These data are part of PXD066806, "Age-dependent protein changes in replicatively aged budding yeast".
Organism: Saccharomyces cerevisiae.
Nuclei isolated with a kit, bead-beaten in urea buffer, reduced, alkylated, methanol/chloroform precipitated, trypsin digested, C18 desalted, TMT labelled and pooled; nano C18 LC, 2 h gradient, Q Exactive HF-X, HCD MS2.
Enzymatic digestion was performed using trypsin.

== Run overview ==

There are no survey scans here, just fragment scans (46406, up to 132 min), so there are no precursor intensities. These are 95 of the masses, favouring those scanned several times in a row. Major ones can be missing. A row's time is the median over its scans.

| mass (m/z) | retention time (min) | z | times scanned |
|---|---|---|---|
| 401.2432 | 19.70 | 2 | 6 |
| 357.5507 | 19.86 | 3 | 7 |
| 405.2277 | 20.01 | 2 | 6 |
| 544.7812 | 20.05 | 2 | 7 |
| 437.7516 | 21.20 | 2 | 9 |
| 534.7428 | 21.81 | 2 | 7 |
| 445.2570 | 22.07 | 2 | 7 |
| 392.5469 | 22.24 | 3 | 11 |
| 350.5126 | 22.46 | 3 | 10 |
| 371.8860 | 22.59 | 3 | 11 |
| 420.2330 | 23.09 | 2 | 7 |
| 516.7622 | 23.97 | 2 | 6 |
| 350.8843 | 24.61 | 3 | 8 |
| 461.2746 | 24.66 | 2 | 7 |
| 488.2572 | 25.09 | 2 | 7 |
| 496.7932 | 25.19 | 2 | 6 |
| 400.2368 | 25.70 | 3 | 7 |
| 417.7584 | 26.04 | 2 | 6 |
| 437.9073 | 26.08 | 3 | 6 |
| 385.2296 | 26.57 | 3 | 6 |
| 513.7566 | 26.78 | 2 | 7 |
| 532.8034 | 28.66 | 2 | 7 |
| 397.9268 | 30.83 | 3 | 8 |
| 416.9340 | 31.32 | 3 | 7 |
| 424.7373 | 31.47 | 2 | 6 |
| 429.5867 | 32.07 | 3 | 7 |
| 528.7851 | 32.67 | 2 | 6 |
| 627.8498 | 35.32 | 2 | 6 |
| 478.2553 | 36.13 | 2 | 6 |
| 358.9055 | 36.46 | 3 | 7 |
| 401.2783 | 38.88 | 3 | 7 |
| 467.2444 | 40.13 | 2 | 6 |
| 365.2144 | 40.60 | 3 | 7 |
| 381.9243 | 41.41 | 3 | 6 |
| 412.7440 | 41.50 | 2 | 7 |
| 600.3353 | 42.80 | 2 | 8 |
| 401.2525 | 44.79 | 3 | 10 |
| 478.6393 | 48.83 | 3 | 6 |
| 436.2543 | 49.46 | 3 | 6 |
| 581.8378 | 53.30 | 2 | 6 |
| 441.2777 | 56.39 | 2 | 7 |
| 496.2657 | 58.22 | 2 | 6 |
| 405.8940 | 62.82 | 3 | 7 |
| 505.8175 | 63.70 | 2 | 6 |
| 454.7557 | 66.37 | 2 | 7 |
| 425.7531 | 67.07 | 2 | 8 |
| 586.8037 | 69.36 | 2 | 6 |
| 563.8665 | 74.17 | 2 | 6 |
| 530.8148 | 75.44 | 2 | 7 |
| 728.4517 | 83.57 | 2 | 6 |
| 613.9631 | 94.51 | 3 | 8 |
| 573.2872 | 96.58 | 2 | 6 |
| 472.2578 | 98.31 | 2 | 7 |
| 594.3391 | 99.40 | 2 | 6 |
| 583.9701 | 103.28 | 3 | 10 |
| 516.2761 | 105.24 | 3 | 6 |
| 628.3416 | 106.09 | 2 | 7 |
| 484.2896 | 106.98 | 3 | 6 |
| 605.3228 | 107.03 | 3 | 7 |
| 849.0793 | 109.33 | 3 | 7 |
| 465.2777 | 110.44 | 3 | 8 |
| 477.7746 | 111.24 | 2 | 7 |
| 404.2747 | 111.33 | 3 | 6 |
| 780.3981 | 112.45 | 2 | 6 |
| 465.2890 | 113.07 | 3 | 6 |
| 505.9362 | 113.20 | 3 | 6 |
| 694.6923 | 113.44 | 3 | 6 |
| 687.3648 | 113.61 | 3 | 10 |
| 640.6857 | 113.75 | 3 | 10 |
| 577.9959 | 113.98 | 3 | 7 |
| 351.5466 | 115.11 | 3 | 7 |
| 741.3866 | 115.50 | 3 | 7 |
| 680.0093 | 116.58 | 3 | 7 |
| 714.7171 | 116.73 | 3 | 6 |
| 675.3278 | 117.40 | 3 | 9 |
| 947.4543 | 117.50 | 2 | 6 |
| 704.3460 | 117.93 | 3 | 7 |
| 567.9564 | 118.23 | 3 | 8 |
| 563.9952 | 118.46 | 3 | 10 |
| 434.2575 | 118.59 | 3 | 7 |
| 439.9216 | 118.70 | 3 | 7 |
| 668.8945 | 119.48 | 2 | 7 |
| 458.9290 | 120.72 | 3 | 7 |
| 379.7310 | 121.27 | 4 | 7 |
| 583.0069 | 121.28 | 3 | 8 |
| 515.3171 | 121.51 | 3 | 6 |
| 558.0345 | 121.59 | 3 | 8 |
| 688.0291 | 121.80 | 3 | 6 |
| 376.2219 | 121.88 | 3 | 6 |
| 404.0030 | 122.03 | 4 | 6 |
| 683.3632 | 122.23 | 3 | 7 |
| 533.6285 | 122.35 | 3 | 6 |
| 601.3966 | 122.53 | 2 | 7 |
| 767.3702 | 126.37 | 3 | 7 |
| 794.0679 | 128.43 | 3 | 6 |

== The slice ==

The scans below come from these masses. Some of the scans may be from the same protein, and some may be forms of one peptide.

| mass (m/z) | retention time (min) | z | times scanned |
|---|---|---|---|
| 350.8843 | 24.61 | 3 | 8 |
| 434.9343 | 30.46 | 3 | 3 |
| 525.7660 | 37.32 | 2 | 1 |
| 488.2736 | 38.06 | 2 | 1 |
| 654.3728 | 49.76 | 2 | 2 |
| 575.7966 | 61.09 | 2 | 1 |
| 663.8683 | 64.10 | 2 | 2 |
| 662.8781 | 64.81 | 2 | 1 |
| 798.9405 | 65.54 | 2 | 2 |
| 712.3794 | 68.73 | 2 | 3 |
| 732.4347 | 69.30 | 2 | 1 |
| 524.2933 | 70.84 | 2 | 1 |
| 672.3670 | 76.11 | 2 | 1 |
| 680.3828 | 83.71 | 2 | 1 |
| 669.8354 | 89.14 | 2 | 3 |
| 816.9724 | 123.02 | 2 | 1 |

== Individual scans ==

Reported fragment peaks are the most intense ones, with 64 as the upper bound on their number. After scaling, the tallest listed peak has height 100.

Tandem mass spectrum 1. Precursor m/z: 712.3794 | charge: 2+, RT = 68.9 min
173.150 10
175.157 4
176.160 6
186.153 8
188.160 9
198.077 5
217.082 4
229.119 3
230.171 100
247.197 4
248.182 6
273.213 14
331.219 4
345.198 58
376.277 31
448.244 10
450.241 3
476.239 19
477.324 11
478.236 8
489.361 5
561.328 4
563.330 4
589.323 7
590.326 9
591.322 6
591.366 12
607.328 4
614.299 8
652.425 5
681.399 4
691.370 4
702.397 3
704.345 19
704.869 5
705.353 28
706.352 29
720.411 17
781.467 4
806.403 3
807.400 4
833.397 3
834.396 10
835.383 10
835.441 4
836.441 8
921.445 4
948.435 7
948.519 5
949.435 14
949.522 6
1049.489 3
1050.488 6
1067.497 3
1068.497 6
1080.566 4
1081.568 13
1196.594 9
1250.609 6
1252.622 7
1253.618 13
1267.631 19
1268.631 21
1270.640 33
Fragment annotation: y1 +K(tmt) = 376.277 | y2 +T = 477.324 | y3 +N = 591.366 | y4 +E = 720.411 | y5 +D = 835.441 | y6 +L = 948.519 | b1 +(tmt)-D = 345.198 | b2 +M = 476.239 | b3 +L = 589.323 | b4 +D = 704.345 | b5 +E = 833.397 | y4-H2O = 702.397 | a2 = 448.244 | a3 = 561.328 | whole tag = 230.171
Proposed peptides:
  (tmt)-DMLDENTK(tmt) | 99%
Source protein: S-adenosylmethionine synthase 2 (SAM2, P19358) (or a close relative)

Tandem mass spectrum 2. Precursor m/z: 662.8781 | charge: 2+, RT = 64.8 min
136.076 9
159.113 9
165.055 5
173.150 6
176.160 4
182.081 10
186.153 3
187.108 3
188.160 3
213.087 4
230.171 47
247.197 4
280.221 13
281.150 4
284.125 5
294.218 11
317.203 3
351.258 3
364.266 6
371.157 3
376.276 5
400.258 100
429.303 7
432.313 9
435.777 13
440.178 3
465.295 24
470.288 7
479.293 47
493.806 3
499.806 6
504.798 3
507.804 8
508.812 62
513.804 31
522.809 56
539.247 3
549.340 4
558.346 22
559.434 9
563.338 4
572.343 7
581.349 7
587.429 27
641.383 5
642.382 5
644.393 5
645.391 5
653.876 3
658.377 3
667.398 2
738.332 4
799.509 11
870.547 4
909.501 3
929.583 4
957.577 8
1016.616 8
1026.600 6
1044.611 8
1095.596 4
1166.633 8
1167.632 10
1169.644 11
Fragment annotation: nothing assigned
Proposed peptides: not identified

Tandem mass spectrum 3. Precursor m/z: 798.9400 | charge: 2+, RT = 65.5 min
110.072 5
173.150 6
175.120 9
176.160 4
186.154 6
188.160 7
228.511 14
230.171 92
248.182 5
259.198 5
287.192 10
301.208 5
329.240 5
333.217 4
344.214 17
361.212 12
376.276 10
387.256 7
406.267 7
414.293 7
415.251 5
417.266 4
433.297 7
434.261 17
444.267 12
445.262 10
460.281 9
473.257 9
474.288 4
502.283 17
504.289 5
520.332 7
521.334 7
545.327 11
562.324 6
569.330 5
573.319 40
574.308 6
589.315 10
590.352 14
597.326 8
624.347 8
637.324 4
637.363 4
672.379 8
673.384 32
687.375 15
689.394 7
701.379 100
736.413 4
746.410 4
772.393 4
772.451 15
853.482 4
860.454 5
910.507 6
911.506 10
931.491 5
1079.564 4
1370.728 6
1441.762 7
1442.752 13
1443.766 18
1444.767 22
Fragment annotation: y1 +K(tmt) = 376.276 | y2 +G = 433.297 | y3 +S = 520.332 | b1 +(tmt)-G = 287.192 | b2 +G = 344.214 | b3 +A = 415.251 | b4 +S = 502.283 | b5 +S = 589.315 | a1 = 259.198 | a3 = 387.256 | a4 = 474.288 | whole tag = 230.171
Proposed peptides:
  (tmt)-GGASSVGGGAFSGK(tmt) | 90%
Source protein: S-adenosylmethionine synthase 2 (SAM2, P19358) (or a close relative)

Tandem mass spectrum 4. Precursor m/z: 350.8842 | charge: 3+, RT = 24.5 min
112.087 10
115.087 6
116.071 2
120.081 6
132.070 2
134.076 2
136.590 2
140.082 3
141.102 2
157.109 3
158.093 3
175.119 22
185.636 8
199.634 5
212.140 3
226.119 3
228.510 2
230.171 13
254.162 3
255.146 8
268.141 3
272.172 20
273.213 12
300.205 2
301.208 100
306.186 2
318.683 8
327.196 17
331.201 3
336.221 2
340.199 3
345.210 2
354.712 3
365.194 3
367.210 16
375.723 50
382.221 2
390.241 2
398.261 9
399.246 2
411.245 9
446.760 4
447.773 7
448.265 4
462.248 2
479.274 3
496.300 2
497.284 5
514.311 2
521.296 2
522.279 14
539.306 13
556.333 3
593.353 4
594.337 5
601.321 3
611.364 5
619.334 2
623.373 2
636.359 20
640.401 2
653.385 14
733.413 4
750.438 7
Fragment annotation: y1 +R = 175.119 | y2 +P = 272.172 | y2++ = 136.590 | y4 +QR = 556.333 | y5 +P = 653.385 | y5++ = 327.196 | y6 +P = 750.438 | y6++ = 375.723 | b1 +(tmt)-A = 301.208 | b2 +P = 398.261 | b4 +PQ = 623.373 | b5++ +R = 390.241 | y1-H2O = 157.109 | y1-NH3 = 158.093 | y2-H2O = 254.162 | y2-NH3 = 255.146 | y3-NH3 = 411.245 | y4-NH3 = 539.306 | y5-NH3 = 636.359 | y5-NH3++ = 318.683 | y6-NH3 = 733.413 | y6-NH3++ = 367.210 | a1 = 273.213 | precursor-NH3+++ = 345.210 | internal PQ = 226.119 | internal PQR = 382.221 | internal PPQR = 479.274 | imm. R-NH3 = 112.087 | whole tag = 230.171
Proposed peptides:
  (tmt)-APPQRPR | 99%
Source protein: Small ribosomal subunit protein eS26A (RPS26A, P39938) (or a close relative)

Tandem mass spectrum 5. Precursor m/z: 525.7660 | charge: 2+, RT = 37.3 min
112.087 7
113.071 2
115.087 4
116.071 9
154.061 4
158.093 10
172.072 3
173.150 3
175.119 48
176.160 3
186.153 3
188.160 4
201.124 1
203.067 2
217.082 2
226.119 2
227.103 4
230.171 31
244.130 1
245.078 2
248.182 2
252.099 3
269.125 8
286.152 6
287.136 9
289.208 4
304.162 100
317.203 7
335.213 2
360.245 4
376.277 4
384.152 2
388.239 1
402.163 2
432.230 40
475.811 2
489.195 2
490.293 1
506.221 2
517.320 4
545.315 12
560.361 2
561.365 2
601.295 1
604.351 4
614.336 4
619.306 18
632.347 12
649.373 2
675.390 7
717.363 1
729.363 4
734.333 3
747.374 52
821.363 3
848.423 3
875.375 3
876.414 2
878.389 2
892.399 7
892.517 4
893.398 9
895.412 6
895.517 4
Fragment annotation: y1 +R = 175.119 | y2 +E = 304.162 | y4 +SD = 506.221 | y5 +L = 619.306 | y6 +D = 734.333 | b1 +(tmt)-S = 317.203 | b2 +D = 432.230 | b3 +L = 545.315 | b4 +S = 632.347 | b5 +D = 747.374 | b6 +E = 876.414 | y1-NH3 = 158.093 | y2-H2O = 286.152 | y2-NH3 = 287.136 | y3-NH3 = 402.163 | y4-NH3 = 489.195 | y5-H2O = 601.295 | b4-H2O = 614.336 | b5-H2O = 729.363 | a1 = 289.208 | a3 = 517.320 | a4 = 604.351 | a6 = 848.423 | internal LS = 201.124 | internal SD = 203.067 | internal DE-CO = 217.082 | internal DE = 245.078 | imm. R-NH3 = 112.087 | whole tag = 230.171
Proposed peptides:
  (tmt)-SDLSDER | 99%
Source protein: GTP-binding protein YPT6 (YPT6, Q99260)

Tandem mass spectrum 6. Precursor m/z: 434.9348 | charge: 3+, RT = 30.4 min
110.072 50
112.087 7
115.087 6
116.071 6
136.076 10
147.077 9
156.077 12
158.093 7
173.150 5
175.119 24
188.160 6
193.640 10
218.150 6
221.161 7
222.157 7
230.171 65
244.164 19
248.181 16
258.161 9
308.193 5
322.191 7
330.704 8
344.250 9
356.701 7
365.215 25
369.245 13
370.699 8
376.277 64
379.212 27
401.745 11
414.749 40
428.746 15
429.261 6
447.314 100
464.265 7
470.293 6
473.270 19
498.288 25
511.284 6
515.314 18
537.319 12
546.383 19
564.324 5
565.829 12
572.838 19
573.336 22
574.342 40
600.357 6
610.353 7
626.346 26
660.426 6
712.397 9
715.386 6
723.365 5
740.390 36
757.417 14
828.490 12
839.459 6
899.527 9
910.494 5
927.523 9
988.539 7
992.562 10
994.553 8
Fragment annotation: y1 +K(tmt) = 376.277 | y2 +A = 447.314 | y3 +V = 546.383 | y4 +N = 660.426 | b1++ +(tmt)-R = 193.640 | b2 +E = 515.314 | b2++ = 258.161 | b3++ +Q = 322.191 | b4 +N = 757.417 | b4++ = 379.212 | b5++ +V = 428.746 | b6 +A = 927.523 | b6++ = 464.265 | b2-NH3 = 498.288 | b3-NH3 = 626.346 | b4-NH3 = 740.390 | b4-NH3++ = 370.699 | b5-NH3 = 839.459 | b6-NH3 = 910.494 | a6 = 899.527 | precursor-NH3+++ = 429.261 | imm. R-NH3 = 112.087 | whole tag = 230.171
Proposed peptides:
  (tmt)-REQNVAK(tmt) | 99%
Source protein: Sec sixty-one protein homolog (SSH1, P38353)

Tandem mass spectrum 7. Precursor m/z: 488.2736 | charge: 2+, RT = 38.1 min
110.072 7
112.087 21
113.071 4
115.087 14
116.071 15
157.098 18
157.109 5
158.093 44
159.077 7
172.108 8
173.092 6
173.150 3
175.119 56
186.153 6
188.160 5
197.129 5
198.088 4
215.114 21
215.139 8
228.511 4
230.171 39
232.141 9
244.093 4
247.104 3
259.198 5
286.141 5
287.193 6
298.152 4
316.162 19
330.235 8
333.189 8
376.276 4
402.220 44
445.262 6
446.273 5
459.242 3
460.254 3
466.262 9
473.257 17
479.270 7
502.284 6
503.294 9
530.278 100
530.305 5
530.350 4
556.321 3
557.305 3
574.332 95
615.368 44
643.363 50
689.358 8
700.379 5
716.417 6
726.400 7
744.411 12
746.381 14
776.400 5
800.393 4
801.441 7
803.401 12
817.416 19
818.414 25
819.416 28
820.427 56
Fragment annotation: y1 +R = 175.119 | y2 +G = 232.141 | y3 +T = 333.189 | y4 +L = 446.273 | y5 +G = 503.294 | y6 +A = 574.332 | y7 +D = 689.358 | b1 +(tmt)-G = 287.193 | b2 +D = 402.220 | b3 +A = 473.257 | b4 +G = 530.278 | b5 +L = 643.363 | b6 +T = 744.411 | y1-H2O = 157.109 | y1-NH3 = 158.093 | y2-NH3 = 215.114 | y3-NH3 = 316.162 | y6-H2O = 556.321 | y6-NH3 = 557.305 | b6-H2O = 726.400 | a1 = 259.198 | a3 = 445.262 | a4 = 502.284 | a5 = 615.368 | a6 = 716.417 | precursor-H2O++ = 479.270 | internal TG = 159.077 | internal LT-H2O = 197.129 | internal LT = 215.139 | internal DAG = 244.093 | imm. R-NH3 = 112.087 | whole tag = 230.171
Proposed peptides:
  (tmt)-GDAGLTGR | 99%
Source protein: S-adenosylmethionine synthase 2 (SAM2, P19358) (or a close relative)

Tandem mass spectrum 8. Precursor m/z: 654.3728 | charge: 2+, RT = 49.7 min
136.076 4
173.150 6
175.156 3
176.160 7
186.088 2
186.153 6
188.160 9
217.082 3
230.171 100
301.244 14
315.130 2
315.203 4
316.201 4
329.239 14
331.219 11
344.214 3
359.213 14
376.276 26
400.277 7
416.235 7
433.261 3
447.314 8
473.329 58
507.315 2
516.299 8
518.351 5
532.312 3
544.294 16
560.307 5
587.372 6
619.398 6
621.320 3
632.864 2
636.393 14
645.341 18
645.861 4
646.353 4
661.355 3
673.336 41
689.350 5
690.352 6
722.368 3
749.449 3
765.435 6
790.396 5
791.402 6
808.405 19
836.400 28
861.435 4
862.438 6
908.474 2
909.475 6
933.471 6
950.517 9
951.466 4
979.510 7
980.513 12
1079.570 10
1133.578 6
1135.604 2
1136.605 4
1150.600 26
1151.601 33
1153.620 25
Fragment annotation: y1 +K(tmt) = 376.276 | y2 +A = 447.314 | y3 +A = 518.351 | y4 +T = 619.398 | y6 +C(cam)E = 908.474 | y7 +A = 979.510 | b1 +(tmt)-V = 329.239 | b2 +A = 400.277 | b3 +C(cam) = 560.307 | b4 +E = 689.350 | b5 +T = 790.396 | b6 +A = 861.435 | a1 = 301.244 | a3 = 532.312 | a4 = 661.355 | precursor-NH3++ = 645.861 | whole tag = 230.171
Proposed peptides:
  (tmt)-VAC(cam)ETAAK(tmt) | 99%
Source protein: S-adenosylmethionine synthase 2 (SAM2, P19358) (or a close relative)

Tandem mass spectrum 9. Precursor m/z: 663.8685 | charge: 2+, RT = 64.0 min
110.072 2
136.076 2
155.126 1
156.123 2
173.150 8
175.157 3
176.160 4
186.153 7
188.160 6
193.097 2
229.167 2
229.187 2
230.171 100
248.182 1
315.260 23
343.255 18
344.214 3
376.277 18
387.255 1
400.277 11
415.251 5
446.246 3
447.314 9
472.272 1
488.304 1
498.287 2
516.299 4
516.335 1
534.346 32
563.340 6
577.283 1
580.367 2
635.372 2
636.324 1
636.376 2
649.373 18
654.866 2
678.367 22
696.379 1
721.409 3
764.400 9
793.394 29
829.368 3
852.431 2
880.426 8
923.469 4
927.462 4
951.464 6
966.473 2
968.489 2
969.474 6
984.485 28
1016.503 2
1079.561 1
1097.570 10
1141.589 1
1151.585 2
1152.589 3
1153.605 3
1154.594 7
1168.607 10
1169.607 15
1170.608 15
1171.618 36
Fragment annotation: y1 +K(tmt) = 376.277 | y2 +A = 447.314 | y3 +S = 534.346 | y4 +D = 649.373 | y5 +D = 764.400 | y6 +Y = 927.462 | y7 +G = 984.485 | b1 +(tmt)-I = 343.255 | b2 +G = 400.277 | b3 +Y = 563.340 | b4 +D = 678.367 | b5 +D = 793.394 | b6 +S = 880.426 | b7 +A = 951.464 | y3-H2O = 516.335 | y7-H2O = 966.473 | a1 = 315.260 | a6 = 852.431 | a7 = 923.469 | precursor-H2O++ = 654.866 | imm. Y = 136.076 | whole tag = 230.171
Proposed peptides:
  (tmt)-IGYDDSAK(tmt) | 99%
Source protein: S-adenosylmethionine synthase 2 (SAM2, P19358) (or a close relative)

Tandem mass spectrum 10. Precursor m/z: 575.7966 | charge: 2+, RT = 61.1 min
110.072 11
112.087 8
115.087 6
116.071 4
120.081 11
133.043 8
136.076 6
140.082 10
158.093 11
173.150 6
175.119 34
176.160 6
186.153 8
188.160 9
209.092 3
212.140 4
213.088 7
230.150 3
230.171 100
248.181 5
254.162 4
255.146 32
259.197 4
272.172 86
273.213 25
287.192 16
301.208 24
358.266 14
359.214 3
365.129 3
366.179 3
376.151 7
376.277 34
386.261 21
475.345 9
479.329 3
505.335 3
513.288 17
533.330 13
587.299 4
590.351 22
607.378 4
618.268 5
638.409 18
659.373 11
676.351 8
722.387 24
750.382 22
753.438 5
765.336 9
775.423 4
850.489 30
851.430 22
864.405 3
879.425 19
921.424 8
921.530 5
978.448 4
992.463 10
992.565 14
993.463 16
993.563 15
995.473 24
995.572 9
Fragment annotation: y1 +R = 175.119 | y2 +P = 272.172 | y5 +GC(cam)E = 618.268 | y6 +F = 765.336 | y7 +V = 864.405 | b1 +(tmt)-G = 287.192 | b2 +V = 386.261 | b3 +F = 533.330 | b4 +G = 590.351 | b5 +C(cam) = 750.382 | b6 +E = 879.425 | y1-NH3 = 158.093 | y2-H2O = 254.162 | y2-NH3 = 255.146 | a1 = 259.197 | a2 = 358.266 | a3 = 505.335 | a5 = 722.387 | a6 = 851.430 | internal FGC(cam) = 365.129 | imm. R-NH3 = 112.087 | imm. F = 120.081 | imm. C(cam) = 133.043 | whole tag = 230.171
Proposed peptides:
  (tmt)-GVFGC(cam)EPR | 99%
Source protein: Sec sixty-one protein homolog (SSH1, P38353)

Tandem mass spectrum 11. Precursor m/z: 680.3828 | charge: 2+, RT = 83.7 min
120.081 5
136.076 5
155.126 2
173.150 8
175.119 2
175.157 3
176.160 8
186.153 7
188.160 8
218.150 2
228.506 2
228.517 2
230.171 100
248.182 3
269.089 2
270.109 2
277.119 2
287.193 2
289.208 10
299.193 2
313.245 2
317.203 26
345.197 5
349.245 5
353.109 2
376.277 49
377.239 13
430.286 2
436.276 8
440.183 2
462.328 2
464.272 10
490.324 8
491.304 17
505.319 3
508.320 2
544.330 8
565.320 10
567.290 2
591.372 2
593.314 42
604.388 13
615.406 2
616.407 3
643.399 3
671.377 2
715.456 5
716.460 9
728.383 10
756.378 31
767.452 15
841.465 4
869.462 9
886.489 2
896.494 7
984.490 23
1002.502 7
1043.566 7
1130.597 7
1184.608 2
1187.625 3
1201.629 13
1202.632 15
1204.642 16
Fragment annotation: y1 +K(tmt) = 376.277 | y2 +D = 491.304 | y3 +I = 604.388 | y4 +Y = 767.452 | y5 +E = 896.494 | y6 +F = 1043.566 | b1 +(tmt)-S = 317.203 | b2 +F = 464.272 | b3 +E = 593.314 | b4 +Y = 756.378 | b5 +I = 869.462 | b6 +D = 984.490 | a1 = 289.208 | a2 = 436.276 | a3 = 565.320 | a4 = 728.383 | a5 = 841.465 | precursor-H2O++ = 671.377 | internal FE = 277.119 | internal FEY = 440.183 | imm. F = 120.081 | imm. Y = 136.076 | whole tag = 230.171
Proposed peptides:
  (tmt)-SFEYIDK(tmt) | 99%
Source protein: GTP-binding protein YPT6 (YPT6, Q99260)

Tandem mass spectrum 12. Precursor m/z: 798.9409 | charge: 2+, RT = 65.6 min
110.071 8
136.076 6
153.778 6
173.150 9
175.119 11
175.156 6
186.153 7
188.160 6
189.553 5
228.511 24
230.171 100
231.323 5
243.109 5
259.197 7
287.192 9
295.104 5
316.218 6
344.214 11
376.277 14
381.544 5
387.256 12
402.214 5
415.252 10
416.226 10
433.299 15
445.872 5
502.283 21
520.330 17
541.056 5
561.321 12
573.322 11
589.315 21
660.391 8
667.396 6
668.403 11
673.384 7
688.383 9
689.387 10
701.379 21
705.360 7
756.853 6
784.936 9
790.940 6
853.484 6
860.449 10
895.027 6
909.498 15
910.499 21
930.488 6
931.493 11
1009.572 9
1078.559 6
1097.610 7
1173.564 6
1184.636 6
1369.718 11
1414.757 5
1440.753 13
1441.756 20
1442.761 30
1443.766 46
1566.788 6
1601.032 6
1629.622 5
The same precursor as scan 3 and at about the same time. Recurring here: that scan's b1, b2, b3, b4, b5, y1, y2 and y3.
Fragment annotation: y1 +K(tmt) = 376.277 | y2 +G = 433.299 | y3 +S = 520.330 | y4 +F = 667.396 | y8 = 909.498 | b1 +(tmt)-G = 287.192 | b2 +G = 344.214 | b3 +A = 415.252 | b4 +S = 502.283 | b5 +S = 589.315 | b6 +V = 688.383 | b10 = 930.488 | a1 = 259.197 | a2 = 316.218 | a3 = 387.256 | a5 = 561.321 | a6 = 660.391 | internal GGGA = 243.109 | whole tag = 230.171
Proposed peptides:
  (tmt)-GGASSVGGGAFSGK(tmt) | 99%
Source protein: S-adenosylmethionine synthase 2 (SAM2, P19358) (or a close relative)

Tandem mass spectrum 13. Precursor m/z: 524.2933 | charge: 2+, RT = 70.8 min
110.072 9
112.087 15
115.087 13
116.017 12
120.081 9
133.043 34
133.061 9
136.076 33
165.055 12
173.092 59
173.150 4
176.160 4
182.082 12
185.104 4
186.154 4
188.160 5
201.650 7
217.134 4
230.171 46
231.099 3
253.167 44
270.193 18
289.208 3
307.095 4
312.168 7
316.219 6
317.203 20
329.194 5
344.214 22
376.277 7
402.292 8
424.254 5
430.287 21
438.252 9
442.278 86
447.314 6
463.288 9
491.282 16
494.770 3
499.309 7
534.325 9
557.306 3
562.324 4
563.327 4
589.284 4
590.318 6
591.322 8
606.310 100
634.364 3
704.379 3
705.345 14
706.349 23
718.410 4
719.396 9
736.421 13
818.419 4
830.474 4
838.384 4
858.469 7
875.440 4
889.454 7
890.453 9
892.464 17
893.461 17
Fragment annotation: y2 +PG = 173.092 | y3 +R = 329.194 | y4 +L = 442.278 | y5 +D = 557.306 | y6 +F = 704.379 | b1 +(tmt)-N = 344.214 | b2 +F = 491.282 | b3 +D = 606.310 | b4 +L = 719.396 | b5++ +R = 438.252 | y3-NH3 = 312.168 | b3-NH3 = 589.284 | b5-NH3 = 858.469 | a1 = 316.219 | a2 = 463.288 | internal LR = 270.193 | imm. R-NH3 = 112.087 | imm. F = 120.081 | whole tag = 230.171
Proposed peptides:
  (tmt)-NFDLRPG | 95%
Source protein: S-adenosylmethionine synthase 2 (SAM2, P19358) (or a close relative)

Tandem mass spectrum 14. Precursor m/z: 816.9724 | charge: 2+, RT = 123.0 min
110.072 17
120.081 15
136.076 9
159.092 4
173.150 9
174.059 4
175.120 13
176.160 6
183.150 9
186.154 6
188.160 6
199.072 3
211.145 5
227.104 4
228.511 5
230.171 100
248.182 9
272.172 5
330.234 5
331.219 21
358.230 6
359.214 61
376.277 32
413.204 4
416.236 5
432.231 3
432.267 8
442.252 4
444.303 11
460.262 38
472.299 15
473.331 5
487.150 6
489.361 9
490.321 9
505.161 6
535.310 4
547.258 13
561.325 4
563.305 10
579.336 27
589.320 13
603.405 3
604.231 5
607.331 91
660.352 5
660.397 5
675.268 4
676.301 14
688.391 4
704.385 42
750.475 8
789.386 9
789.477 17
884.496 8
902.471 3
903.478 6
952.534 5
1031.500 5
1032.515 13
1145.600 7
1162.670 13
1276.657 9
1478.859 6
Fragment annotation: y1 +K(tmt) = 376.277 | y2 +I = 489.361 | b2 +(tmt)-SD = 432.231 | b3 +D = 547.258 | b4 +E = 676.301 | b5 +I = 789.386 | b6 +I = 902.471 | whole tag = 230.171
Proposed peptides:
  (tmt)-SDDEIIEIIK(tmt) | 90%
Source protein: S-adenosylmethionine synthase 2 (SAM2, P19358)

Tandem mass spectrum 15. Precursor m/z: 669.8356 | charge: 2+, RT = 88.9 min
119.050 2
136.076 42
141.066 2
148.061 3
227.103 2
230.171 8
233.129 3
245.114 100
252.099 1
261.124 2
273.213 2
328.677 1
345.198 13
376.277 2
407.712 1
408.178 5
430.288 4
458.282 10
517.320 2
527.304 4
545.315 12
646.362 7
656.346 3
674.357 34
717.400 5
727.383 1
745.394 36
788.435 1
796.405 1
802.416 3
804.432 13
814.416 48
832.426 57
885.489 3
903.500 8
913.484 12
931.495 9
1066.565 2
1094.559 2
Fragment annotation: y1 +E = 148.061 | y2 +P = 245.114 | y3 +Y = 408.178 | b1 +(tmt)-D = 345.198 | b2 +L = 458.282 | b3 +S = 545.315 | b4 +E = 674.357 | b5 +A = 745.394 | b6 +S = 832.426 | b7 +V = 931.495 | b8 +Y = 1094.559 | y2-H2O = 227.103 | b3-H2O = 527.304 | b4-H2O = 656.346 | b5-H2O = 727.383 | b6-H2O = 814.416 | b7-H2O = 913.484 | a2 = 430.288 | a3 = 517.320 | a4 = 646.362 | a5 = 717.400 | a6 = 804.432 | a7 = 903.500 | a8 = 1066.565 | internal YP-CO = 233.129 | internal YP = 261.124 | imm. Y = 136.076 | whole tag = 230.171
Proposed peptides:
  (tmt)-DLSEASVYPE | 99%
Source protein: Small ribosomal subunit protein eS26A (RPS26A, P39938) (or a close relative)

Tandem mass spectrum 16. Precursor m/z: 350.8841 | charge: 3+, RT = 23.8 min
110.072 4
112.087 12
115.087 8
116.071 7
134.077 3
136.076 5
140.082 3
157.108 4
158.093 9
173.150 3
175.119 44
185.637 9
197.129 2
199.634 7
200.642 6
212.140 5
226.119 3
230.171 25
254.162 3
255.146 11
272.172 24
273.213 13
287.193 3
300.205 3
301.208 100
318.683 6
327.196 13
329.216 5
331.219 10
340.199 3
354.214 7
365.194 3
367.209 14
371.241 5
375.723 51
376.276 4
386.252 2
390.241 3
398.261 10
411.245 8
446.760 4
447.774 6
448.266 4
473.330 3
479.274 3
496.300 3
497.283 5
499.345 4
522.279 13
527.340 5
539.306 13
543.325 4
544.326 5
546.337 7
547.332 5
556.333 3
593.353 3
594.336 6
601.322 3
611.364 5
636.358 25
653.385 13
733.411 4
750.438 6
The same precursor as scan 4. Recurring here: that scan's b5++, y1, y2, y4, y5, y5++, y6 and y6++.
Fragment annotation: y1 +R = 175.119 | y2 +P = 272.172 | y4 +QR = 556.333 | y5 +P = 653.385 | y5++ = 327.196 | y6 +P = 750.438 | y6++ = 375.723 | b1 +(tmt)-A = 301.208 | b2 +P = 398.261 | b5++ +PQR = 390.241 | y1-H2O = 157.108 | y1-NH3 = 158.093 | y2-H2O = 254.162 | y2-NH3 = 255.146 | y3-NH3 = 411.245 | y4-NH3 = 539.306 | y5-NH3 = 636.358 | y5-NH3++ = 318.683 | y6-NH3 = 733.411 | y6-NH3++ = 367.209 | a1 = 273.213 | internal PQ = 226.119 | internal PPQR = 479.274 | imm. R-NH3 = 112.087 | whole tag = 230.171
Proposed peptides:
  (tmt)-APPQRPR | 99%
Source protein: Small ribosomal subunit protein eS26A (RPS26A, P39938) (or a close relative)

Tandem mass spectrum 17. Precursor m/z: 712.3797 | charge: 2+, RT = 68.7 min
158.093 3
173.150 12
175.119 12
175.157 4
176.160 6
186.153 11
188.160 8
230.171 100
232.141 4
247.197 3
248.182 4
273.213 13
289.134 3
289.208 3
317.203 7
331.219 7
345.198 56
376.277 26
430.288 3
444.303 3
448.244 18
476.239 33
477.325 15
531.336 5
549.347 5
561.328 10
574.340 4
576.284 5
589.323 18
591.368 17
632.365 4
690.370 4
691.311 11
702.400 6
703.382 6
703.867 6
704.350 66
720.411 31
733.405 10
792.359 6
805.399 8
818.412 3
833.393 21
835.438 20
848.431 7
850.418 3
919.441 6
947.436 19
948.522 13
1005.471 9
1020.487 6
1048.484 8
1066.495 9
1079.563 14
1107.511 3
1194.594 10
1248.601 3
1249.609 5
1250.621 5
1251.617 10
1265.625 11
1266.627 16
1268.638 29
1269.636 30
The same precursor as scan 1 and at about the same time. Shared peaks include that scan's b4, b5, y1, y2, y3, y4, y5 and y6.
Fragment annotation: y1 +K(tmt) = 376.277 | y2 +T = 477.325 | y3 +N = 591.368 | y4 +E = 720.411 | y5 +D = 835.438 | y6 +L = 948.522 | y7 +M = 1079.563 | b1 +(tmt)-D = 345.198 | b2 +M = 476.239 | b3 +L = 589.323 | b4 +D = 704.350 | b5 +E = 833.393 | b6 +N = 947.436 | b7 +T = 1048.484 | y3-NH3 = 574.340 | y4-H2O = 702.400 | y5-NH3 = 818.412 | a1 = 317.203 | a2 = 448.244 | a3 = 561.328 | a5 = 805.399 | a6 = 919.441 | a7 = 1020.487 | precursor-H2O++ = 703.382 | precursor-NH3++ = 703.867 | whole tag = 230.171
Proposed peptides:
  (tmt)-DMLDENTK(tmt) | 99%
Source protein: S-adenosylmethionine synthase 2 (SAM2, P19358) (or a close relative)

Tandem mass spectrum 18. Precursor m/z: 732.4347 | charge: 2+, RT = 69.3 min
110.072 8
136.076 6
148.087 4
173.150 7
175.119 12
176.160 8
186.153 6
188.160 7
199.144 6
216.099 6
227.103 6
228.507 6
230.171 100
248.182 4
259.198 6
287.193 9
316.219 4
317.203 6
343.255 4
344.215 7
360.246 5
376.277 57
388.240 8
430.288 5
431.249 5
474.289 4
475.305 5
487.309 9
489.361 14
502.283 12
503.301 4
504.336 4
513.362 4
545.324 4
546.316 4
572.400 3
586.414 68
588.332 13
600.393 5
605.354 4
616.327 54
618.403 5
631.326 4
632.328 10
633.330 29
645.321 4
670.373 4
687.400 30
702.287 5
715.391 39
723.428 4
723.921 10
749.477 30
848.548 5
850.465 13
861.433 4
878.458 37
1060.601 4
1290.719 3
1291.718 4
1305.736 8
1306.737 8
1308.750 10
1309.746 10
Fragment annotation: y1 +K(tmt) = 376.277 | y2 +I = 489.361 | y3 +P = 586.414 | y4 +Y = 749.477 | y5 +V = 848.548 | b1 +(tmt)-G = 287.193 | b2 +T = 388.240 | b3 +N = 502.283 | b4 +N = 616.327 | b5 +V = 715.391 | b6 +Y = 878.458 | b6-NH3 = 861.433 | a1 = 259.198 | a2 = 360.246 | a3 = 474.289 | a4 = 588.332 | a5 = 687.400 | a6 = 850.465 | precursor-H2O++ = 723.428 | precursor-NH3++ = 723.921 | internal TN = 216.099 | imm. Y = 136.076 | whole tag = 230.171
Proposed peptides:
  (tmt)-GTNNVYPIK(tmt) | 99%
Source protein: Sec sixty-one protein homolog (SSH1, P38353)

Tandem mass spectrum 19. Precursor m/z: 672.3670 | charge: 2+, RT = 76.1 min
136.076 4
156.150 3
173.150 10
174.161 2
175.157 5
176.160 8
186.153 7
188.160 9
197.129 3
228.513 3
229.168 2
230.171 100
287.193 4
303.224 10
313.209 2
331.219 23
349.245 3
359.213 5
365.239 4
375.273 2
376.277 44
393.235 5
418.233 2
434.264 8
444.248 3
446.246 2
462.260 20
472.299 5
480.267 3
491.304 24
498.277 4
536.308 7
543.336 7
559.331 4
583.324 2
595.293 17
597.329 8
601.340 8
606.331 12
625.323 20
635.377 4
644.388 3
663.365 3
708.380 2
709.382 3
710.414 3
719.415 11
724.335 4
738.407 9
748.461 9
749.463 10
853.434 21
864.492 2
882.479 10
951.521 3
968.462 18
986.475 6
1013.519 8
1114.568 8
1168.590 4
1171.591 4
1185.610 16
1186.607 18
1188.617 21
Fragment annotation: y1 +K(tmt) = 376.277 | y2 +D = 491.304 | y3 +D = 606.331 | y4 +L = 719.415 | y5 +Y = 882.479 | y6 +M = 1013.519 | b1 +(tmt)-T = 331.219 | b2 +M = 462.260 | b3 +Y = 625.323 | b4 +L = 738.407 | b5 +D = 853.434 | b6 +D = 968.462 | b2-H2O = 444.248 | a1 = 303.224 | a2 = 434.264 | a3 = 597.329 | a4 = 710.414 | precursor-H2O++ = 663.365 | imm. Y = 136.076 | whole tag = 230.171
Proposed peptides:
  (tmt)-TMYLDDK(tmt) | 99%
Source protein: GTP-binding protein YPT6 (YPT6, Q99260)

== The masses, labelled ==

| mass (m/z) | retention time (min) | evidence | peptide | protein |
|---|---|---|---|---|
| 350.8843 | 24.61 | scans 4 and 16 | (tmt)-APPQRPR | RPS26A (or a close relative) |
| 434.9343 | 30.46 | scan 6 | (tmt)-REQNVAK(tmt) | SSH1 |
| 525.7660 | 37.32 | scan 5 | (tmt)-SDLSDER | YPT6 |
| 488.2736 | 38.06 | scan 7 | (tmt)-GDAGLTGR | SAM2 (or a close relative) |
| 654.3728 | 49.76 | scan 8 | (tmt)-VAC(cam)ETAAK(tmt) | SAM2 (or a close relative) |
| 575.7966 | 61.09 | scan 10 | (tmt)-GVFGC(cam)EPR | SSH1 |
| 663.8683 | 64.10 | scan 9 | (tmt)-IGYDDSAK(tmt) | SAM2 (or a close relative) |
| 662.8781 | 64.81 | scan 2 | unknown | - |
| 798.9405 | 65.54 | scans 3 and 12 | (tmt)-GGASSVGGGAFSGK(tmt) | SAM2 (or a close relative) |
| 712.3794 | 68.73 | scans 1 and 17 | (tmt)-DMLDENTK(tmt) | SAM2 (or a close relative) |
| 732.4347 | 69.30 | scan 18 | (tmt)-GTNNVYPIK(tmt) | SSH1 |
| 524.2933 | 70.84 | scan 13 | (tmt)-NFDLRPG | SAM2 (or a close relative) |
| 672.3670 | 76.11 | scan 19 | (tmt)-TMYLDDK(tmt) | YPT6 |
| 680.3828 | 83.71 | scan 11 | (tmt)-SFEYIDK(tmt) | YPT6 |
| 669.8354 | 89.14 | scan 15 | (tmt)-DLSEASVYPE | RPS26A (or a close relative) |
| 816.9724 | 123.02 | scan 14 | (tmt)-SDDEIIEIIK(tmt) | SAM2 |

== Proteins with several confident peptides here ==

- Scans 1, 3, 7, 8, 9, 12, 13, 14 and 17: 7 peptides of S-adenosylmethionine synthase 2 (SAM2, P19358). These scans cover residues 43-50, 79-86, 223-230, 246-253, 261-274, 330-339 and 341-347 of its 384 residues. 6 of the peptides could also come from a close relative.
- Scans 4, 15 and 16: 2 peptides of Small ribosomal subunit protein eS26A (RPS26A, P39938). These scans cover residues 52-61 and 96-102 of its 119 residues. Each could also come from a close relative.
- Scans 5, 11 and 19: 3 peptides of GTP-binding protein YPT6 (YPT6, Q99260). These scans cover residues 51-57, 97-103 and 126-132 of its 215 residues.
- Scans 6, 10 and 18: 3 peptides of Sec sixty-one protein homolog (SSH1, P38353). These scans cover residues 70-77, 279-287 and 411-417 of its 490 residues.